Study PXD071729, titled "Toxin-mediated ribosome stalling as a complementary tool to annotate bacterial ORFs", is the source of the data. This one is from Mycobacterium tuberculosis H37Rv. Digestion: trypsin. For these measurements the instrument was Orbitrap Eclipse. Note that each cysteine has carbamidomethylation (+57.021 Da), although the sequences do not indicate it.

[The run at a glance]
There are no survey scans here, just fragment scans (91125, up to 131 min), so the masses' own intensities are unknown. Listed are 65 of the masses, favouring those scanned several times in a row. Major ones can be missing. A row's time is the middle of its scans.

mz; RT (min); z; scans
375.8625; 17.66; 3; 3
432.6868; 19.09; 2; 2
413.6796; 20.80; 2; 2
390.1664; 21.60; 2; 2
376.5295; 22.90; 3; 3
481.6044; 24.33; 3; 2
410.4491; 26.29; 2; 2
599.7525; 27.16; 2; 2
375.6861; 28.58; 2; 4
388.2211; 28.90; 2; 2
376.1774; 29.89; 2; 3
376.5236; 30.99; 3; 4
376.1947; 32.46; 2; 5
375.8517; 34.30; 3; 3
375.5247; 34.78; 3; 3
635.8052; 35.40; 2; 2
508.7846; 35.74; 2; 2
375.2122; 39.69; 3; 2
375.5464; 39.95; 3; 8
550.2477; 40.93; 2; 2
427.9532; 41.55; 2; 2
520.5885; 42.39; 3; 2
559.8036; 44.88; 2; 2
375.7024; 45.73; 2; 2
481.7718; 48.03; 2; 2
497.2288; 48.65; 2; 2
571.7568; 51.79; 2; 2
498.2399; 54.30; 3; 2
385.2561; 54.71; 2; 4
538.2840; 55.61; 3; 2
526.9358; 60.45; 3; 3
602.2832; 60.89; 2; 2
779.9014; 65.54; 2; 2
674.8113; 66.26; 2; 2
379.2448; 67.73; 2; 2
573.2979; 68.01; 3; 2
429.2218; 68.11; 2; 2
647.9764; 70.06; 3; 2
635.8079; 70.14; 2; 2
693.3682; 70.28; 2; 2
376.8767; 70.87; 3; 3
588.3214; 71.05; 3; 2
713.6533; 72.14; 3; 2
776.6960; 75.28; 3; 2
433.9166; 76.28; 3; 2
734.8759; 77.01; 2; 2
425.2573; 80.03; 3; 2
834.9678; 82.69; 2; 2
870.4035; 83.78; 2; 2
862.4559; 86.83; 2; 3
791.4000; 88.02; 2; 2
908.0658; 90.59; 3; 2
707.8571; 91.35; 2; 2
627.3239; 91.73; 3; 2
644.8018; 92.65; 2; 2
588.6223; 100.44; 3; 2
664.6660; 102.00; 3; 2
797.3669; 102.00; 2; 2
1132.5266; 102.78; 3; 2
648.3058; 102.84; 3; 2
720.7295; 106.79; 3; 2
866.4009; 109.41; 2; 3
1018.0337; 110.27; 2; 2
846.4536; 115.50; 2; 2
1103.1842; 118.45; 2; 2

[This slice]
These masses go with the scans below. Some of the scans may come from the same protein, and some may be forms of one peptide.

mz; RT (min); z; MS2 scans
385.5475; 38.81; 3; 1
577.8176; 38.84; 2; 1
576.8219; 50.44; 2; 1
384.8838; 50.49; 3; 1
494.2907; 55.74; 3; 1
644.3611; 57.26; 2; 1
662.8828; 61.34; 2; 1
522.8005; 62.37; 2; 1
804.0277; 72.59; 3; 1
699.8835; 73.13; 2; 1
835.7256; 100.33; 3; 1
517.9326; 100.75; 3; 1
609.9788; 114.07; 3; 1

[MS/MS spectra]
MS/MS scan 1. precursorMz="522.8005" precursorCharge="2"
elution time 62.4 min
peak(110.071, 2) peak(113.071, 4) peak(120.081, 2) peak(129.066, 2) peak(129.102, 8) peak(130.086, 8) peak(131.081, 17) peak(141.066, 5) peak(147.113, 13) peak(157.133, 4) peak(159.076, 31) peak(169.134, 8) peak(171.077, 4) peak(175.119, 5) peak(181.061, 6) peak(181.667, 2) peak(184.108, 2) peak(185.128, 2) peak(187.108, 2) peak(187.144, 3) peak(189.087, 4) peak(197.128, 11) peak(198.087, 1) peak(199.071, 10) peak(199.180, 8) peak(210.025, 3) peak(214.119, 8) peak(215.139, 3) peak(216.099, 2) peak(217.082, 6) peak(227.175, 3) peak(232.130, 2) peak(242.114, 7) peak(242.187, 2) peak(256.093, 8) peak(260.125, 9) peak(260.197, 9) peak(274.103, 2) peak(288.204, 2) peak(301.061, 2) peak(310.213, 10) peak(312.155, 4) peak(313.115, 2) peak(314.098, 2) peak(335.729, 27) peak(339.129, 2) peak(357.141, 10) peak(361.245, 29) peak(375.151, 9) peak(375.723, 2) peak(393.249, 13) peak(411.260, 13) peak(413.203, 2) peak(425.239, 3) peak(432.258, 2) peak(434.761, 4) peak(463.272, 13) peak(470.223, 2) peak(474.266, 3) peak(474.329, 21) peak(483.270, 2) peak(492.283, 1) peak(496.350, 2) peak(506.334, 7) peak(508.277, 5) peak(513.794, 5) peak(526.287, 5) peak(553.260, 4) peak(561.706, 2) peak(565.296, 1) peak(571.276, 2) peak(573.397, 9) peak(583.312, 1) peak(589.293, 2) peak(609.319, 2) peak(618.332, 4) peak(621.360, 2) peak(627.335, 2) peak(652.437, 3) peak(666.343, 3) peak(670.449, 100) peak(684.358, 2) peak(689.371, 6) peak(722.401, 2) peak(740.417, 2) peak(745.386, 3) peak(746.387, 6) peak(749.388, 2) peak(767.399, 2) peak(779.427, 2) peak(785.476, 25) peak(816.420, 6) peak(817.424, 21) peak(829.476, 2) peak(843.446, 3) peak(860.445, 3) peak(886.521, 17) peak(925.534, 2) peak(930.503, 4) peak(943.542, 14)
Labelled peaks:
y1+ +K: 147.113
y2+ +L: 260.197
y3+ +T: 361.245
y4+ +I: 474.329
y5+ +V: 573.397
y6+ +P: 670.449
y6++: 335.729
y7+ +D: 785.476
y8+ +T: 886.521
y9+ +G: 943.542
b2+ +TG: 159.076
b3+ +T: 260.125
b4+ +D: 375.151
b6+ +PV: 571.276
b7+ +I: 684.358
y1-H2O+: 129.102
y1-NH3+: 130.086
y2-H2O+: 242.187
y6-H2O+: 652.437
y8-H2O++: 434.761
y9-H2O+: 925.534
y9-H2O++: 463.272
b2-H2O+: 141.066
b3-H2O+: 242.114
b4-H2O+: 357.141
b6-H2O+: 553.260
b7-H2O+: 666.343
b8-H2O+: 767.399
a2+: 131.081
a3+: 232.130
precursor-H2O++: 513.794
internal PV-CO: 169.134
internal IT-CO: 187.144
internal TD-CO: 189.087
internal PV: 197.128
internal TD-H2O: 199.071
internal IT: 215.139
internal TD: 217.082
internal GTD-H2O: 256.093
internal GTD: 274.103
internal PVI: 310.213
internal DPV: 312.155
internal PVIT: 411.260
internal TDPV: 413.203
internal DPVI: 425.239
Potential peptides:
1) TGTDPVITLK, very high

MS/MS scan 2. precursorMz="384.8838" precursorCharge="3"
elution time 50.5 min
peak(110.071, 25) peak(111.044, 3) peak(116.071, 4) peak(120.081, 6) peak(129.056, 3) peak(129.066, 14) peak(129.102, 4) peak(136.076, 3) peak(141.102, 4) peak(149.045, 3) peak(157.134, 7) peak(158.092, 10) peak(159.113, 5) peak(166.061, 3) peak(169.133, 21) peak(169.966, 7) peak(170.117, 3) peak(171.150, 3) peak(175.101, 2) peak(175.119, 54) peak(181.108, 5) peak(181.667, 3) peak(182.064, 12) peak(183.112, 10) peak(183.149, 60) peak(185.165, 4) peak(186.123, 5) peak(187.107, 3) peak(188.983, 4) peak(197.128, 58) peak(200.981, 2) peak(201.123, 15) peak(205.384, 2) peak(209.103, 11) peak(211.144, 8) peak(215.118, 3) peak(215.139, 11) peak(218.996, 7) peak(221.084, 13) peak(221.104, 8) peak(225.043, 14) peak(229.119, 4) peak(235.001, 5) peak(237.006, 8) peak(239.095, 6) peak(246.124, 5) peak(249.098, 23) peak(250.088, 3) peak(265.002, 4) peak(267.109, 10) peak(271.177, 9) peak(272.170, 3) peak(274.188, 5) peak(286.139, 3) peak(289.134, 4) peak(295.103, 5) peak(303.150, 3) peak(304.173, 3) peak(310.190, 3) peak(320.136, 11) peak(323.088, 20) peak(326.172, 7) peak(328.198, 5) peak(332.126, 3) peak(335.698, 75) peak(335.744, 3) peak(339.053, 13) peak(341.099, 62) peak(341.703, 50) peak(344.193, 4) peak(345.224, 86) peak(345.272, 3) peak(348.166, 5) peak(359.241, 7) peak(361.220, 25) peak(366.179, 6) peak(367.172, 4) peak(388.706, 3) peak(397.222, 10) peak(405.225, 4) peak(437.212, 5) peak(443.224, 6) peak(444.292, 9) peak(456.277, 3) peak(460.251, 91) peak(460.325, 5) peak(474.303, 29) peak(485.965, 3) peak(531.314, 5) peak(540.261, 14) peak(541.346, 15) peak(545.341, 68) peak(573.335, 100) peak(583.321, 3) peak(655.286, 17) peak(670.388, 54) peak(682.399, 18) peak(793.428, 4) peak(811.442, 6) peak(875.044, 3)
Labelled peaks:
y1+ +R: 175.119
y2+ +V: 274.188
y3+ +S: 361.220
y4+ +I: 474.303
y5+ +A: 545.341
y6+ +H: 682.399
y6++: 341.703
y7+ +E: 811.442
y8+++ +V: 304.173
y1-NH3+: 158.092
y3-NH3+: 344.193
y7-H2O+: 793.428
y7-H2O++: 397.222
a2+: 215.139
internal VEH-H2O: 348.166
internal VEH: 366.179
internal VEHA: 437.212
imm(H): 110.071
Potential peptides:
1) EIVEHAISVR, very high

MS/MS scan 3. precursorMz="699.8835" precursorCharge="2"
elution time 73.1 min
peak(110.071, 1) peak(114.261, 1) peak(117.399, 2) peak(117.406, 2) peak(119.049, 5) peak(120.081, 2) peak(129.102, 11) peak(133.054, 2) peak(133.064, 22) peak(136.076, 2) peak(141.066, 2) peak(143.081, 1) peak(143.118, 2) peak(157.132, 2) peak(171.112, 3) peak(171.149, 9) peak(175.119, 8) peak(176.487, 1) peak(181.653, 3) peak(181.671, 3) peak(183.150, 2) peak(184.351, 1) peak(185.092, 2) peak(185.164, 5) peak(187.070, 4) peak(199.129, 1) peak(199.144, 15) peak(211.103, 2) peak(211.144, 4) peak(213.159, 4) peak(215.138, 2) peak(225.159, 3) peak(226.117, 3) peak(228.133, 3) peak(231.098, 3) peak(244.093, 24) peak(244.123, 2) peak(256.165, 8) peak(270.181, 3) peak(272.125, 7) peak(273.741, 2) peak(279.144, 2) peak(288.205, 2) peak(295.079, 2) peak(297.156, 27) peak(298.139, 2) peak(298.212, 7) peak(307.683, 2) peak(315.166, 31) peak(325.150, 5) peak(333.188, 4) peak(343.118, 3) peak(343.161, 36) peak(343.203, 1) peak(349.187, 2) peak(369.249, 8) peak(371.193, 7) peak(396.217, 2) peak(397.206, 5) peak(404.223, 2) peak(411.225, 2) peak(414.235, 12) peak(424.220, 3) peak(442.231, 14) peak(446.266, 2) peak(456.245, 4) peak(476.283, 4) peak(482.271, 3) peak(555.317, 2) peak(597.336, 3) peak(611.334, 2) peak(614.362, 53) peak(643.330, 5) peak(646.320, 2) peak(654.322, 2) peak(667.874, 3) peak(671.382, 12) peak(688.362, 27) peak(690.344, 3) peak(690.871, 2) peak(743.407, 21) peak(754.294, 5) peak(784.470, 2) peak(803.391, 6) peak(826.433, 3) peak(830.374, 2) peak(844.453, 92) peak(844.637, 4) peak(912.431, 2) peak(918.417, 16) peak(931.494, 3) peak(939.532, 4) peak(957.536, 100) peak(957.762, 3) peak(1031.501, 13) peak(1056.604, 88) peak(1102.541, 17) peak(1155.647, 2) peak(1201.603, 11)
Labelled peaks:
y1+ +R: 175.119
y3+ +GT: 333.188
y4+ +A: 404.223
y6+ +PL: 614.362
y7+ +E: 743.407
y8+ +T: 844.453
y9+ +I: 957.536
y10+ +V: 1056.604
b2+ +AD: 187.070
b3+ +G: 244.093
b4+ +V: 343.161
b5+ +V: 442.231
b6+ +I: 555.317
y6-NH3+: 597.336
y9-H2O+: 939.532
b4-H2O+: 325.150
b5-H2O+: 424.220
a4+: 315.166
a5+: 414.235
precursor-H2O++: 690.871
internal PL-CO: 183.150
internal VI-CO: 185.164
internal PL: 211.144
internal VI: 213.159
internal IT: 215.138
internal TE: 231.098
internal GVV: 256.165
internal DGV: 272.125
internal DGVV: 371.193
internal EPLA: 411.225
Potential peptides:
1) ADGVVITEPLAGTR, very high
Another precursor seems to contribute: VVVAIDDPDTSLR, charge 2, m/z 700.38; its peaks: b2+ 199.144, y2+ 288.205, b3+ 298.212, b4+ 369.249, y4+ 476.283, y6+ 688.362, y7+ 803.391, y8+ 918.417, y9+ 1031.501, y10+ 1102.541, y11+ 1201.603

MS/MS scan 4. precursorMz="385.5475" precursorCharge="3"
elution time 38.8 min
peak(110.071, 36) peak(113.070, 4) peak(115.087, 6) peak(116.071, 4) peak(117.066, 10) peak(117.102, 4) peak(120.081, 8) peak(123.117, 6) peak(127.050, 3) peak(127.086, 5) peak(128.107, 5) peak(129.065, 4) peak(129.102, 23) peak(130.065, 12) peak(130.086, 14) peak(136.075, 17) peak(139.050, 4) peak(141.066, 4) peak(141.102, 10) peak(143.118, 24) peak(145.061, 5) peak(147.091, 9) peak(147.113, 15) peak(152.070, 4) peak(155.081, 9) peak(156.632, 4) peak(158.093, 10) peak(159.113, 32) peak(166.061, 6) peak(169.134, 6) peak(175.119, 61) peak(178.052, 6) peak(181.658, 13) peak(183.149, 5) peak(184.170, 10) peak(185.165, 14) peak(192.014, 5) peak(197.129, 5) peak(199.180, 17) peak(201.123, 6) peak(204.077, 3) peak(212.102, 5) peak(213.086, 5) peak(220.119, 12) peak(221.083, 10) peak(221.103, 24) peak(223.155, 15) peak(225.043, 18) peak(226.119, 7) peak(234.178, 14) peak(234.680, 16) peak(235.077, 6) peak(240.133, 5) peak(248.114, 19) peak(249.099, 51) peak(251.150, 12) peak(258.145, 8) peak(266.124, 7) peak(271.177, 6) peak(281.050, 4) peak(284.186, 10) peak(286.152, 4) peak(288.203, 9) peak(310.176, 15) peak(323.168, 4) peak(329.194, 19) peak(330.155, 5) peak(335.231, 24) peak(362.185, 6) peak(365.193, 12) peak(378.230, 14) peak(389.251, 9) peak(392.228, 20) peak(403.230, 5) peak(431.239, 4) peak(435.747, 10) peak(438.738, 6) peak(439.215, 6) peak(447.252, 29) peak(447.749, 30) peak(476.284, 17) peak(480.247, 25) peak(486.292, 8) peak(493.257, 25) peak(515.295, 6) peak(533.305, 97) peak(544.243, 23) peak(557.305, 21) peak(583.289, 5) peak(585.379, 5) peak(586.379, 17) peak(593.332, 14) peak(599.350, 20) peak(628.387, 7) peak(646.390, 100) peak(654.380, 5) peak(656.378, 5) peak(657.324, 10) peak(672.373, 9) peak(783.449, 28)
Labelled peaks:
y1+ +R: 175.119
y2+ +I: 288.203
y3+ +T: 389.251
y4+ +S: 476.284
y5+ +G: 533.305
y6+ +L: 646.390
y7+ +H: 783.449
y7++: 392.228
b2+ +GS: 145.061
y1-NH3+: 158.093
y2-NH3+: 271.177
y5-H2O+: 515.295
y8-H2O++: 447.252
y8-NH3++: 447.749
b2-H2O+: 127.050
b3-H2O+: 226.119
a2+: 117.066
internal LGS-H2O: 240.133
internal LGS: 258.145
internal VQH: 365.193
imm(H): 110.071
Potential peptides:
1) GSVQHLGSTIR, very high

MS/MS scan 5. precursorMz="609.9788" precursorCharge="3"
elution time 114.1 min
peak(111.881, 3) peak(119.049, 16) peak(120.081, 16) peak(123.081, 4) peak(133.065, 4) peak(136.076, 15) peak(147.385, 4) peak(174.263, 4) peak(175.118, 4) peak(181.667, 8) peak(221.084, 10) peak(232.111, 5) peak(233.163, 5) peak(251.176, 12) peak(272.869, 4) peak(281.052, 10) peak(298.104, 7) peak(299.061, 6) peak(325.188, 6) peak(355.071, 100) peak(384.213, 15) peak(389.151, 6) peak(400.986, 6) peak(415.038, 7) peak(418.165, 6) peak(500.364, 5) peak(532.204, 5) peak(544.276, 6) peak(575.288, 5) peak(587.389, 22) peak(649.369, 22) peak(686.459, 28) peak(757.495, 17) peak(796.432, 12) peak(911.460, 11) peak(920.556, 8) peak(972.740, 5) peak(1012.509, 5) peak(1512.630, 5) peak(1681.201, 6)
Labelled peaks:
y1+ +R: 175.118
y5+: 649.369
y5++: 325.188
y6+ +F: 796.432
y7+ +D: 911.460
b3+ +CVE: 389.151
a2+: 232.111
internal PFAID: 544.276
imm(F): 120.081
imm(Y): 136.076
Potential peptides:
1) CVEVPFAIDFPLTYR selected as M+1, high

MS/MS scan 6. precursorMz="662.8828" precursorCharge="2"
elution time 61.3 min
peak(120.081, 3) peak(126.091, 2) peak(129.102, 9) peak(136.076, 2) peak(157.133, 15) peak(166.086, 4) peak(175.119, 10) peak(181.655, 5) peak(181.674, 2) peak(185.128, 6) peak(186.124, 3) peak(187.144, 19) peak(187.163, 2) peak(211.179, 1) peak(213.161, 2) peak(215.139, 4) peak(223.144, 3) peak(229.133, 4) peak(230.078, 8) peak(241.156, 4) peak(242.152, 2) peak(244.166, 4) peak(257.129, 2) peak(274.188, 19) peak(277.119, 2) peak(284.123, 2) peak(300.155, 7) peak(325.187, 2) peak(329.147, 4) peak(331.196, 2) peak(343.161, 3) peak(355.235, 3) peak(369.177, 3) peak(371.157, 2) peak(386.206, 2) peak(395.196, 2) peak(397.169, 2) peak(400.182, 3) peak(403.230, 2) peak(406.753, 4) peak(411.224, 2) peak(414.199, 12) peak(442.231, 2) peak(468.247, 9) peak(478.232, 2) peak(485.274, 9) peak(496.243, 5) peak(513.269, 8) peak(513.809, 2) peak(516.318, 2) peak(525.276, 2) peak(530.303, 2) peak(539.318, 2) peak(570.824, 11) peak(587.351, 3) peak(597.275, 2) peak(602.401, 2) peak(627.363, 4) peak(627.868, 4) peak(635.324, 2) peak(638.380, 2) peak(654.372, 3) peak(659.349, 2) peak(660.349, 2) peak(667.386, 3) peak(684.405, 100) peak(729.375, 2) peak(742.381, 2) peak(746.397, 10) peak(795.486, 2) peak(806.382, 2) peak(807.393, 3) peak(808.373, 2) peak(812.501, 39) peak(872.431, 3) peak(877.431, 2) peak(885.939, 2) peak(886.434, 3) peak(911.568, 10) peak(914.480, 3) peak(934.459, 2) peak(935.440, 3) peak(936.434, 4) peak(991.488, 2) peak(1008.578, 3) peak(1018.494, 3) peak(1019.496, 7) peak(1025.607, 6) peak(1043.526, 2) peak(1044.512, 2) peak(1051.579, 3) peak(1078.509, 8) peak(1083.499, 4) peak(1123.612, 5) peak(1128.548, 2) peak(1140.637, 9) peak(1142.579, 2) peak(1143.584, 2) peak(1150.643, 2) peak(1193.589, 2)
Labelled peaks:
y1+ +R: 175.119
y2+ +V: 274.188
y3+ +E: 403.230
y4+ +L: 516.318
y5+ +A: 587.351
y6+ +P: 684.405
y7+ +K: 812.501
y7++: 406.753
y8+ +V: 911.568
y9+ +N: 1025.607
y10+ +D: 1140.637
y10++: 570.824
y11++ +L: 627.363
b2+ +AL: 185.128
b3+ +D: 300.155
b4+ +N: 414.199
b5+ +V: 513.269
b10+: 1051.579
b11+ +V: 1150.643
y3-NH3+: 386.206
y9-NH3+: 1008.578
y10-NH3+: 1123.612
b4-NH3+: 397.169
b5-NH3+: 496.243
a2+: 157.133
a5+: 485.274
precursor-NH3++: 654.372
internal DN: 230.078
internal DNV: 329.147
internal LDN: 343.161
internal PALE: 411.224
internal LDNV: 442.231
y11++ isotope: 627.868
Potential peptides:
1) ALDNVKPALEVR, very high
Another precursor seems to contribute: TLEENQKVEFEIGHSPK, charge 3, m/z 662.34; its peaks: b2+ 215.139, y2+ 244.166, y3+ 331.196, y5+ 525.276, y8+ 914.480, y10+ 1142.579

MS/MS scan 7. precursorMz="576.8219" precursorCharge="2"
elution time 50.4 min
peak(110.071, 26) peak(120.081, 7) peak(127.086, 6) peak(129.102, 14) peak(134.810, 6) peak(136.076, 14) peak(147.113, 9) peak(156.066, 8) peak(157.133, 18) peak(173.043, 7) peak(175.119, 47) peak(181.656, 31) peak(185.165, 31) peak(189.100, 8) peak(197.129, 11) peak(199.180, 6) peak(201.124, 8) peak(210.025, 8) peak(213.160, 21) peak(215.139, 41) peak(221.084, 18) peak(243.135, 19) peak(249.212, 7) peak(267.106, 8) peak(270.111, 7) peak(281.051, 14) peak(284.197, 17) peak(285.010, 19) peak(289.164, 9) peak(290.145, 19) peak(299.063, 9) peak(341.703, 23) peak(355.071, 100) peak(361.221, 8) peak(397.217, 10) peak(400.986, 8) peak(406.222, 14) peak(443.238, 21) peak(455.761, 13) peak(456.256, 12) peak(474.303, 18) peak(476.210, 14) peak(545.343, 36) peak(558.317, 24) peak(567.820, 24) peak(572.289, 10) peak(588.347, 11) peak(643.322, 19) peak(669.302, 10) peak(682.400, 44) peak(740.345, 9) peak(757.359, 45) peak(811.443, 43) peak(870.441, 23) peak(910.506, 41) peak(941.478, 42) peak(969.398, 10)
The same neutral mass as scan 2, at another charge and at about the same time. The peaks in common include scan 2's y1+, y3+, y4+, y5+, y6+, y6++ and y7+.
Labelled peaks:
y1+ +R: 175.119
y3+ +SV: 361.221
y4+ +I: 474.303
y5+ +A: 545.343
y6+ +H: 682.400
y6++: 341.703
y7+ +E: 811.443
y7++: 406.222
y8+ +V: 910.506
y8++: 455.761
b2+ +EI: 243.135
y7-H2O++: 397.217
a2+: 215.139
precursor-H2O++: 567.820
imm(H): 110.071
Potential peptides:
1) EIVEHAISVR, very high
Another precursor seems to contribute: VIAINAEPNGR, charge 2, m/z 577.32; its peaks: b2+ 213.160, b3+ 284.197, y4+ 443.238, y7+ 757.359, y8+ 870.441, y9+ 941.478

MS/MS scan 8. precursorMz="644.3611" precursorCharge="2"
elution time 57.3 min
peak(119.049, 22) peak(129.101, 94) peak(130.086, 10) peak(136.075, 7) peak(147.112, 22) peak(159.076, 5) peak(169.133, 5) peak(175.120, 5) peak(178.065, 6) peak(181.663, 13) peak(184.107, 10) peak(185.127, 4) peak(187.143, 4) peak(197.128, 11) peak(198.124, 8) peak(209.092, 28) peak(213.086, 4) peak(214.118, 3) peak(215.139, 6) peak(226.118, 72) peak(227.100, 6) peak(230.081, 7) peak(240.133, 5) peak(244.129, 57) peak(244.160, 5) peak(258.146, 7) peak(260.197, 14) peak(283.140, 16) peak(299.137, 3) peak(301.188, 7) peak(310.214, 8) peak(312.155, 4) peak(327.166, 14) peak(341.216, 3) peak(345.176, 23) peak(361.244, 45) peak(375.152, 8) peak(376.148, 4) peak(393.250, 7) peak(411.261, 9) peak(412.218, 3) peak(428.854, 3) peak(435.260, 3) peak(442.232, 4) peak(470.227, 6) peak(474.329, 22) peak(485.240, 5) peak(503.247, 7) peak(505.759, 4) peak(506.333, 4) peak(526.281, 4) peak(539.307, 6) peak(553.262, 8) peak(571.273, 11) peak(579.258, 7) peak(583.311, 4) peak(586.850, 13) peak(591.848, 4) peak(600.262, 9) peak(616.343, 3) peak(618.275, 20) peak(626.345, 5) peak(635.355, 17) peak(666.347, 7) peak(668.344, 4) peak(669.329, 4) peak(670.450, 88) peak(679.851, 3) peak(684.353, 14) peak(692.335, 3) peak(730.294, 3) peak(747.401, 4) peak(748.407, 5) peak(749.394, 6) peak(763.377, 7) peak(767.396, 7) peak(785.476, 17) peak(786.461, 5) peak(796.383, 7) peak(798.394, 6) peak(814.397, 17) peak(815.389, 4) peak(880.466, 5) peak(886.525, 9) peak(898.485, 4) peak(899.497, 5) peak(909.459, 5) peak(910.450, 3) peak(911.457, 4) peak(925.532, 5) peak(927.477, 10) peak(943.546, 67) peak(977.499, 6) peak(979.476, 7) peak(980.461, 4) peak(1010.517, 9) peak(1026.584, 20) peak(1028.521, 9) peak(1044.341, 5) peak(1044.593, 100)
Against scan 1, this peptide measures about 243.12 Da heavier. Recurring here: scan 1's y1+, y2+, y3+, y4+, y6+, y7+, y8+ and y9+. Moved by the same mass: scan 1's b3+ to 503.247 (b5+ here), b4+ to 618.275 (b6+ here), b6+ to 814.397 (b8+ here), b7+ to 927.477 (b9+ here).
Labelled peaks:
y1+ +K: 147.112
y2+ +L: 260.197
y3+ +T: 361.244
y4+ +I: 474.329
y6+ +PV: 670.450
y7+ +D: 785.476
y8+ +T: 886.525
y9+ +G: 943.546
y10+ +T: 1044.593
y11++ +K: 586.850
b2+ +DK: 244.129
b3+ +T: 345.176
b5+ +GT: 503.247
b6+ +D: 618.275
b8+ +PV: 814.397
b9+ +I: 927.477
b10+ +T: 1028.521
y1-H2O+: 129.101
y1-NH3+: 130.086
y9-H2O+: 925.532
y10-H2O+: 1026.584
b2-H2O+: 226.118
b2-NH3+: 227.100
b3-H2O+: 327.166
b5-H2O+: 485.240
b6-H2O+: 600.262
b8-H2O+: 796.383
b9-H2O+: 909.459
b9-NH3+: 910.450
b10-H2O+: 1010.517
b10-H2O++: 505.759
precursor-H2O++: 635.355
internal TG: 159.076
internal PV-CO: 169.133
internal IT-CO: 187.143
internal PV: 197.128
internal DP: 213.086
internal IT: 215.139
internal PVI: 310.214
internal DPV: 312.155
internal TGTD: 375.152
internal PVIT: 411.261
b9-NH3+ isotope: 911.457
Potential peptides:
1) DKTGTDPVITLK, very high

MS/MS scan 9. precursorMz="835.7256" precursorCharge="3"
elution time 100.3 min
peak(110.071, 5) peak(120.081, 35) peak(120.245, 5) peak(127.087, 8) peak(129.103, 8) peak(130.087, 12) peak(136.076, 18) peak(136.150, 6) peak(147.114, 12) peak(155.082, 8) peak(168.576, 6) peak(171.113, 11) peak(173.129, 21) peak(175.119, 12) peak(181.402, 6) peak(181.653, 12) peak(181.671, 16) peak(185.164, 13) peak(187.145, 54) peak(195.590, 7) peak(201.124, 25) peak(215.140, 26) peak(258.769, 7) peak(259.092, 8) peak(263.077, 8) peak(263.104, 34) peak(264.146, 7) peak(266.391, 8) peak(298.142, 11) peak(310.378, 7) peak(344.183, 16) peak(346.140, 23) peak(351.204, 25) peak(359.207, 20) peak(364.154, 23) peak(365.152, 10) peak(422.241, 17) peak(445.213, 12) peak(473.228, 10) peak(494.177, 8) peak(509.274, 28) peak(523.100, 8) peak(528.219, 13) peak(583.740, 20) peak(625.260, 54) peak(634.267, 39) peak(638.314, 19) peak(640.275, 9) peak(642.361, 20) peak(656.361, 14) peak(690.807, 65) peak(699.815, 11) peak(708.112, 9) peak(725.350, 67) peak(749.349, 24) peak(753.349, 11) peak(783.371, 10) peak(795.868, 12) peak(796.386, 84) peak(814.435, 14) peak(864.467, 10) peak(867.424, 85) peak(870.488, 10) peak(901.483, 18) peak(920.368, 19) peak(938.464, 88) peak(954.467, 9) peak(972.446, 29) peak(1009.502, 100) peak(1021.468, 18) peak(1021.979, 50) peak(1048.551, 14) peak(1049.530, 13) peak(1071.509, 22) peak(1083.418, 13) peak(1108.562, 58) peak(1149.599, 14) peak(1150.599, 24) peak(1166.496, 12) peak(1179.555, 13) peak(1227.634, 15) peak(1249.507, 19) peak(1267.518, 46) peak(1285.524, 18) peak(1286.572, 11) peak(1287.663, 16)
Labelled peaks:
y1+ +R: 175.119
y5+: 642.361
y7+ +TA: 814.435
y8+ +S: 901.483
y9+ +F: 1048.551
y10+ +T: 1149.599
y12++ +YH: 725.350
y17++: 1021.468
b2+ +FD: 263.104
b3+ +T: 364.154
y4-H2O++: 264.146
b3-H2O+: 346.140
b4-H2O+: 445.213
imm(H): 110.071
imm(F): 120.081
imm(Y): 136.076
y10+ isotope: 1150.599
Potential peptides:
1) FDTVVDCAFYHTFSTAPELQR selected as M+1, very high

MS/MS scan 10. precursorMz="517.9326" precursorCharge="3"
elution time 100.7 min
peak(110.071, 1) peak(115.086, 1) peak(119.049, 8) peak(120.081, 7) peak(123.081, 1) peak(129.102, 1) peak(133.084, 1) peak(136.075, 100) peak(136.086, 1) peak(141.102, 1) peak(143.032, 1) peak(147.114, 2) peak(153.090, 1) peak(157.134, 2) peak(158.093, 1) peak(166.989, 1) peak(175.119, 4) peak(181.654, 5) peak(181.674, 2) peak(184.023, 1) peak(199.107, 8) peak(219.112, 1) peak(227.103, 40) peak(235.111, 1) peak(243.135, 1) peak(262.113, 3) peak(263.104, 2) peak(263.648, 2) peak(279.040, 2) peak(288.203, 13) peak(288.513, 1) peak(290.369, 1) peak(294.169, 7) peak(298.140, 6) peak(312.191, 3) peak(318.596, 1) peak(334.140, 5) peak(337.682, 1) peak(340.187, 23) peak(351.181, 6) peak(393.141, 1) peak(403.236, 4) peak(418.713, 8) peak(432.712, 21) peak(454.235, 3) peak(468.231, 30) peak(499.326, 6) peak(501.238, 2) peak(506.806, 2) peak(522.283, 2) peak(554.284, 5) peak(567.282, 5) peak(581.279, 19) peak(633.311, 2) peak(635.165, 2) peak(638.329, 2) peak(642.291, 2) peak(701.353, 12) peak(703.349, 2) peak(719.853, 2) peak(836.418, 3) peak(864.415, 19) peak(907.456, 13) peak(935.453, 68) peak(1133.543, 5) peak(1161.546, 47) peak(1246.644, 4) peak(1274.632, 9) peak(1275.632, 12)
Labelled peaks: none made
Potential peptides: unknown

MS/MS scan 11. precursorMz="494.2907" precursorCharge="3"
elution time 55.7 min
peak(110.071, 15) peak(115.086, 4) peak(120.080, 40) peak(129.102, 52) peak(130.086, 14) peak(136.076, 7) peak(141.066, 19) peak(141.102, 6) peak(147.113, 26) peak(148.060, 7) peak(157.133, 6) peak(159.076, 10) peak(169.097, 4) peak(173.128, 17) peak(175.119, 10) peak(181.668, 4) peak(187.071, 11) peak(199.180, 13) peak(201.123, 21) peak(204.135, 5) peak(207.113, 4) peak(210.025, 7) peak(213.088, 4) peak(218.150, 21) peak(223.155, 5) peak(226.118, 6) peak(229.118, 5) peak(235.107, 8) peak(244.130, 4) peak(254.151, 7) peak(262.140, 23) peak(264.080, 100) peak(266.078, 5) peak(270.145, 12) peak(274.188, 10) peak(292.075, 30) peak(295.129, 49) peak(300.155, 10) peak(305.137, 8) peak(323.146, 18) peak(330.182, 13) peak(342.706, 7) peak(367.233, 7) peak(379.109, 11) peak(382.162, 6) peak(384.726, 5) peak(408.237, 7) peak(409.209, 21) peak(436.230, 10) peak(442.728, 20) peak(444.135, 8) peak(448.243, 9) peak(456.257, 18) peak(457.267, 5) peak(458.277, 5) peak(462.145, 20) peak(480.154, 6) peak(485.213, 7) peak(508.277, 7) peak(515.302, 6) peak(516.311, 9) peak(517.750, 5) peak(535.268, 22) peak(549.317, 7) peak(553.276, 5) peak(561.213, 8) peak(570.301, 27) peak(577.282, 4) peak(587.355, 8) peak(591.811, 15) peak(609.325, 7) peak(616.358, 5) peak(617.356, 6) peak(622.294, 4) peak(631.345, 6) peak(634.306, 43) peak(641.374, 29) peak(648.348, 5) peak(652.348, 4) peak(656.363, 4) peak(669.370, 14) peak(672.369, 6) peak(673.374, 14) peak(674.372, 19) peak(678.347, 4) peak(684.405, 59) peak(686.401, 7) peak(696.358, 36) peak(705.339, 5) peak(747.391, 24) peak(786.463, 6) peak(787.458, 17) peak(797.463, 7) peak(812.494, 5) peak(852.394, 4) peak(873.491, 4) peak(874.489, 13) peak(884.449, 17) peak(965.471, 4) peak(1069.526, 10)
Relative to scan 6, this peptide measures about 156.10 Da heavier. Shared peaks include scan 6's y1+, y2+, y4+, y5+, y6+ and y7+. Shifted by that mass: that scan's b3+ to 456.257 (b4+ here), b4+ to 570.301 (b5+ here), b5+ to 669.370 (b6+ here).
Labelled peaks:
y1+ +R: 175.119
y2+ +V: 274.188
y4+ +LE: 516.311
y5+ +A: 587.355
y6+ +P: 684.405
y6++: 342.706
y7+ +K: 812.494
b4+: 456.257
b5+ +N: 570.301
b6+ +V: 669.370
b7+ +K: 797.463
b5-NH3+: 553.276
b6-NH3+: 652.348
a6+: 641.374
Potential peptides:
1) RALDNVKPALEVR, high
Another precursor seems to contribute: ADLIGQHIGETEAK, charge 3, m/z 494.59; its peaks: y1+ 147.113, b2+ 187.071, y2+ 218.150, b3+ 300.155, y4+ 448.243, y5+ 577.282, y6+ 634.306, y7+ 747.391, y8+ 884.449, y10+ 1069.526

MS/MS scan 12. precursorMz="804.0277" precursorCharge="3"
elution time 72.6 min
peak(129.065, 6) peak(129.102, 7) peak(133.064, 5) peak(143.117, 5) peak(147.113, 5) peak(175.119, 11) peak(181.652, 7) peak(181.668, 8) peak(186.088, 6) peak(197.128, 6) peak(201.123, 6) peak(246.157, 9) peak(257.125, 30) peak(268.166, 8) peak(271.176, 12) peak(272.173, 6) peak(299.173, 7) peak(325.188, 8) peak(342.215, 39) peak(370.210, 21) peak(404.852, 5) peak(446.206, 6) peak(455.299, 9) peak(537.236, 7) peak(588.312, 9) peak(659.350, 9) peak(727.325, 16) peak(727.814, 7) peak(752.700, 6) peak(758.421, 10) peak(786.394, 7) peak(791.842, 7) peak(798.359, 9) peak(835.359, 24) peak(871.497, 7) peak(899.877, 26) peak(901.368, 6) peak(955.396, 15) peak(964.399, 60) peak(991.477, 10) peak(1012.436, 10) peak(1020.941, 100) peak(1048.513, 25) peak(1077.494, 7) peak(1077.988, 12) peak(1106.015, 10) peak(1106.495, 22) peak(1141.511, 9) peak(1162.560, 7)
Labelled peaks:
y1+ +K: 147.113
y4+ +TCE: 537.236
y11++: 727.325
y12++ +E: 791.842
y13++ +S: 835.359
y14++ +E: 899.877
y15++ +E: 964.399
y16++ +I: 1020.941
y17++ +I: 1077.494
y19++ +AG: 1141.511
b2+ +AG: 129.065
b4+ +AG: 257.125
b5+ +I: 370.210
y1-H2O+: 129.102
y15-H2O++: 955.396
y16-NH3++: 1012.436
a5+: 342.215
precursor-NH3+++: 798.359
internal GAG: 186.088
internal GAGI: 299.173
y17++ isotope: 1077.988
Potential peptides:
1) AGAGIIEESEPEREFEETCEK, very high

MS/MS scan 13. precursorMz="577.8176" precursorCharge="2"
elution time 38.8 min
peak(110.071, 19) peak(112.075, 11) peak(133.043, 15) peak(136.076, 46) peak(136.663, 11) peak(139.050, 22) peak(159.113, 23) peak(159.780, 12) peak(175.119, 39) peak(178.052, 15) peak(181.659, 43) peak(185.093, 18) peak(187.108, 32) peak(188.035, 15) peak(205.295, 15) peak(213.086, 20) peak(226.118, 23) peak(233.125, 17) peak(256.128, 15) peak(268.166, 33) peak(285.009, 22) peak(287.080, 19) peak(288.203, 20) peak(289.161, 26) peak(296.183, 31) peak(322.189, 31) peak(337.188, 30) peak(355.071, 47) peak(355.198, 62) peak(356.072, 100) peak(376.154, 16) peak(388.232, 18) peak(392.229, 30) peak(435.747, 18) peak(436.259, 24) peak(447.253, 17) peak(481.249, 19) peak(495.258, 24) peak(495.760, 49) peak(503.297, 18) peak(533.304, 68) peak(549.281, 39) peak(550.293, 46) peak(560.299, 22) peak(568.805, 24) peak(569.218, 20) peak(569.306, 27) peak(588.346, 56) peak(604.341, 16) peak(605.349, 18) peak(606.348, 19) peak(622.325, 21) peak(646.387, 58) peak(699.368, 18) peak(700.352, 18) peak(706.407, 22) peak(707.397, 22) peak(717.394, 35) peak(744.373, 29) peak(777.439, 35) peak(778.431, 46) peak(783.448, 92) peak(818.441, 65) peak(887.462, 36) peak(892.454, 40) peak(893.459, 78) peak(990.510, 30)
Same neutral mass as scan 4, in a different charge state and at about the same time. Shared peaks include scan 4's y1+, y2+, y5+, y6+, y7+ and y7++.
Labelled peaks:
y1+ +R: 175.119
y2+ +I: 288.203
y5+ +GST: 533.304
y6+ +L: 646.387
y7+ +H: 783.448
y7++: 392.229
b6+: 622.325
y8-H2O++: 447.253
b3-H2O+: 226.118
precursor-NH3++: 569.306
imm(H): 110.071
Potential peptides:
1) GSVQHLGSTIR, very high

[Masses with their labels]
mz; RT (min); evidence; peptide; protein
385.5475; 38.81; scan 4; GSVQHLGSTIR; mbtI
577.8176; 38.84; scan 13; GSVQHLGSTIR; mbtI
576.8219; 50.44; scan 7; EIVEHAISVR; mbtI
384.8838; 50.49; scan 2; EIVEHAISVR; mbtI
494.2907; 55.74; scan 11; RALDNVKPALEVR; rpsG
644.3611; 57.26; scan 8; DKTGTDPVITLK; rpsG
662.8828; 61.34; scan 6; ALDNVKPALEVR; rpsG
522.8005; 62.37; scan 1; TGTDPVITLK; rpsG
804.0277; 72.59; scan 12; AGAGIIEESEPEREFEETCEK; mbtI
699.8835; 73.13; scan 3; ADGVVITEPLAGTR; mbtI
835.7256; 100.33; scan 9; FDTVVDCAFYHTFSTAPELQR selected as M+1; Methyltransferase domain-containing protein (I6Y1G8)
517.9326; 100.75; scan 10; unknown; -
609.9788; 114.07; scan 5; CVEVPFAIDFPLTYR selected as M+1; mbtI

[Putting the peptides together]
- Scans 1, 6, 8 and 11: 4 peptides of Small ribosomal subunit protein uS7 (rpsG, P9WH29). These scans cover residues 52-76 of its 156 residues.
- Scans 2, 3, 4, 5, 7, 12 and 13: 5 peptides of Salicylate synthase (mbtI, P9WFX1). These scans cover residues 211-225, 259-272, 294-303, 330-340 and 418-438 of its 450 residues.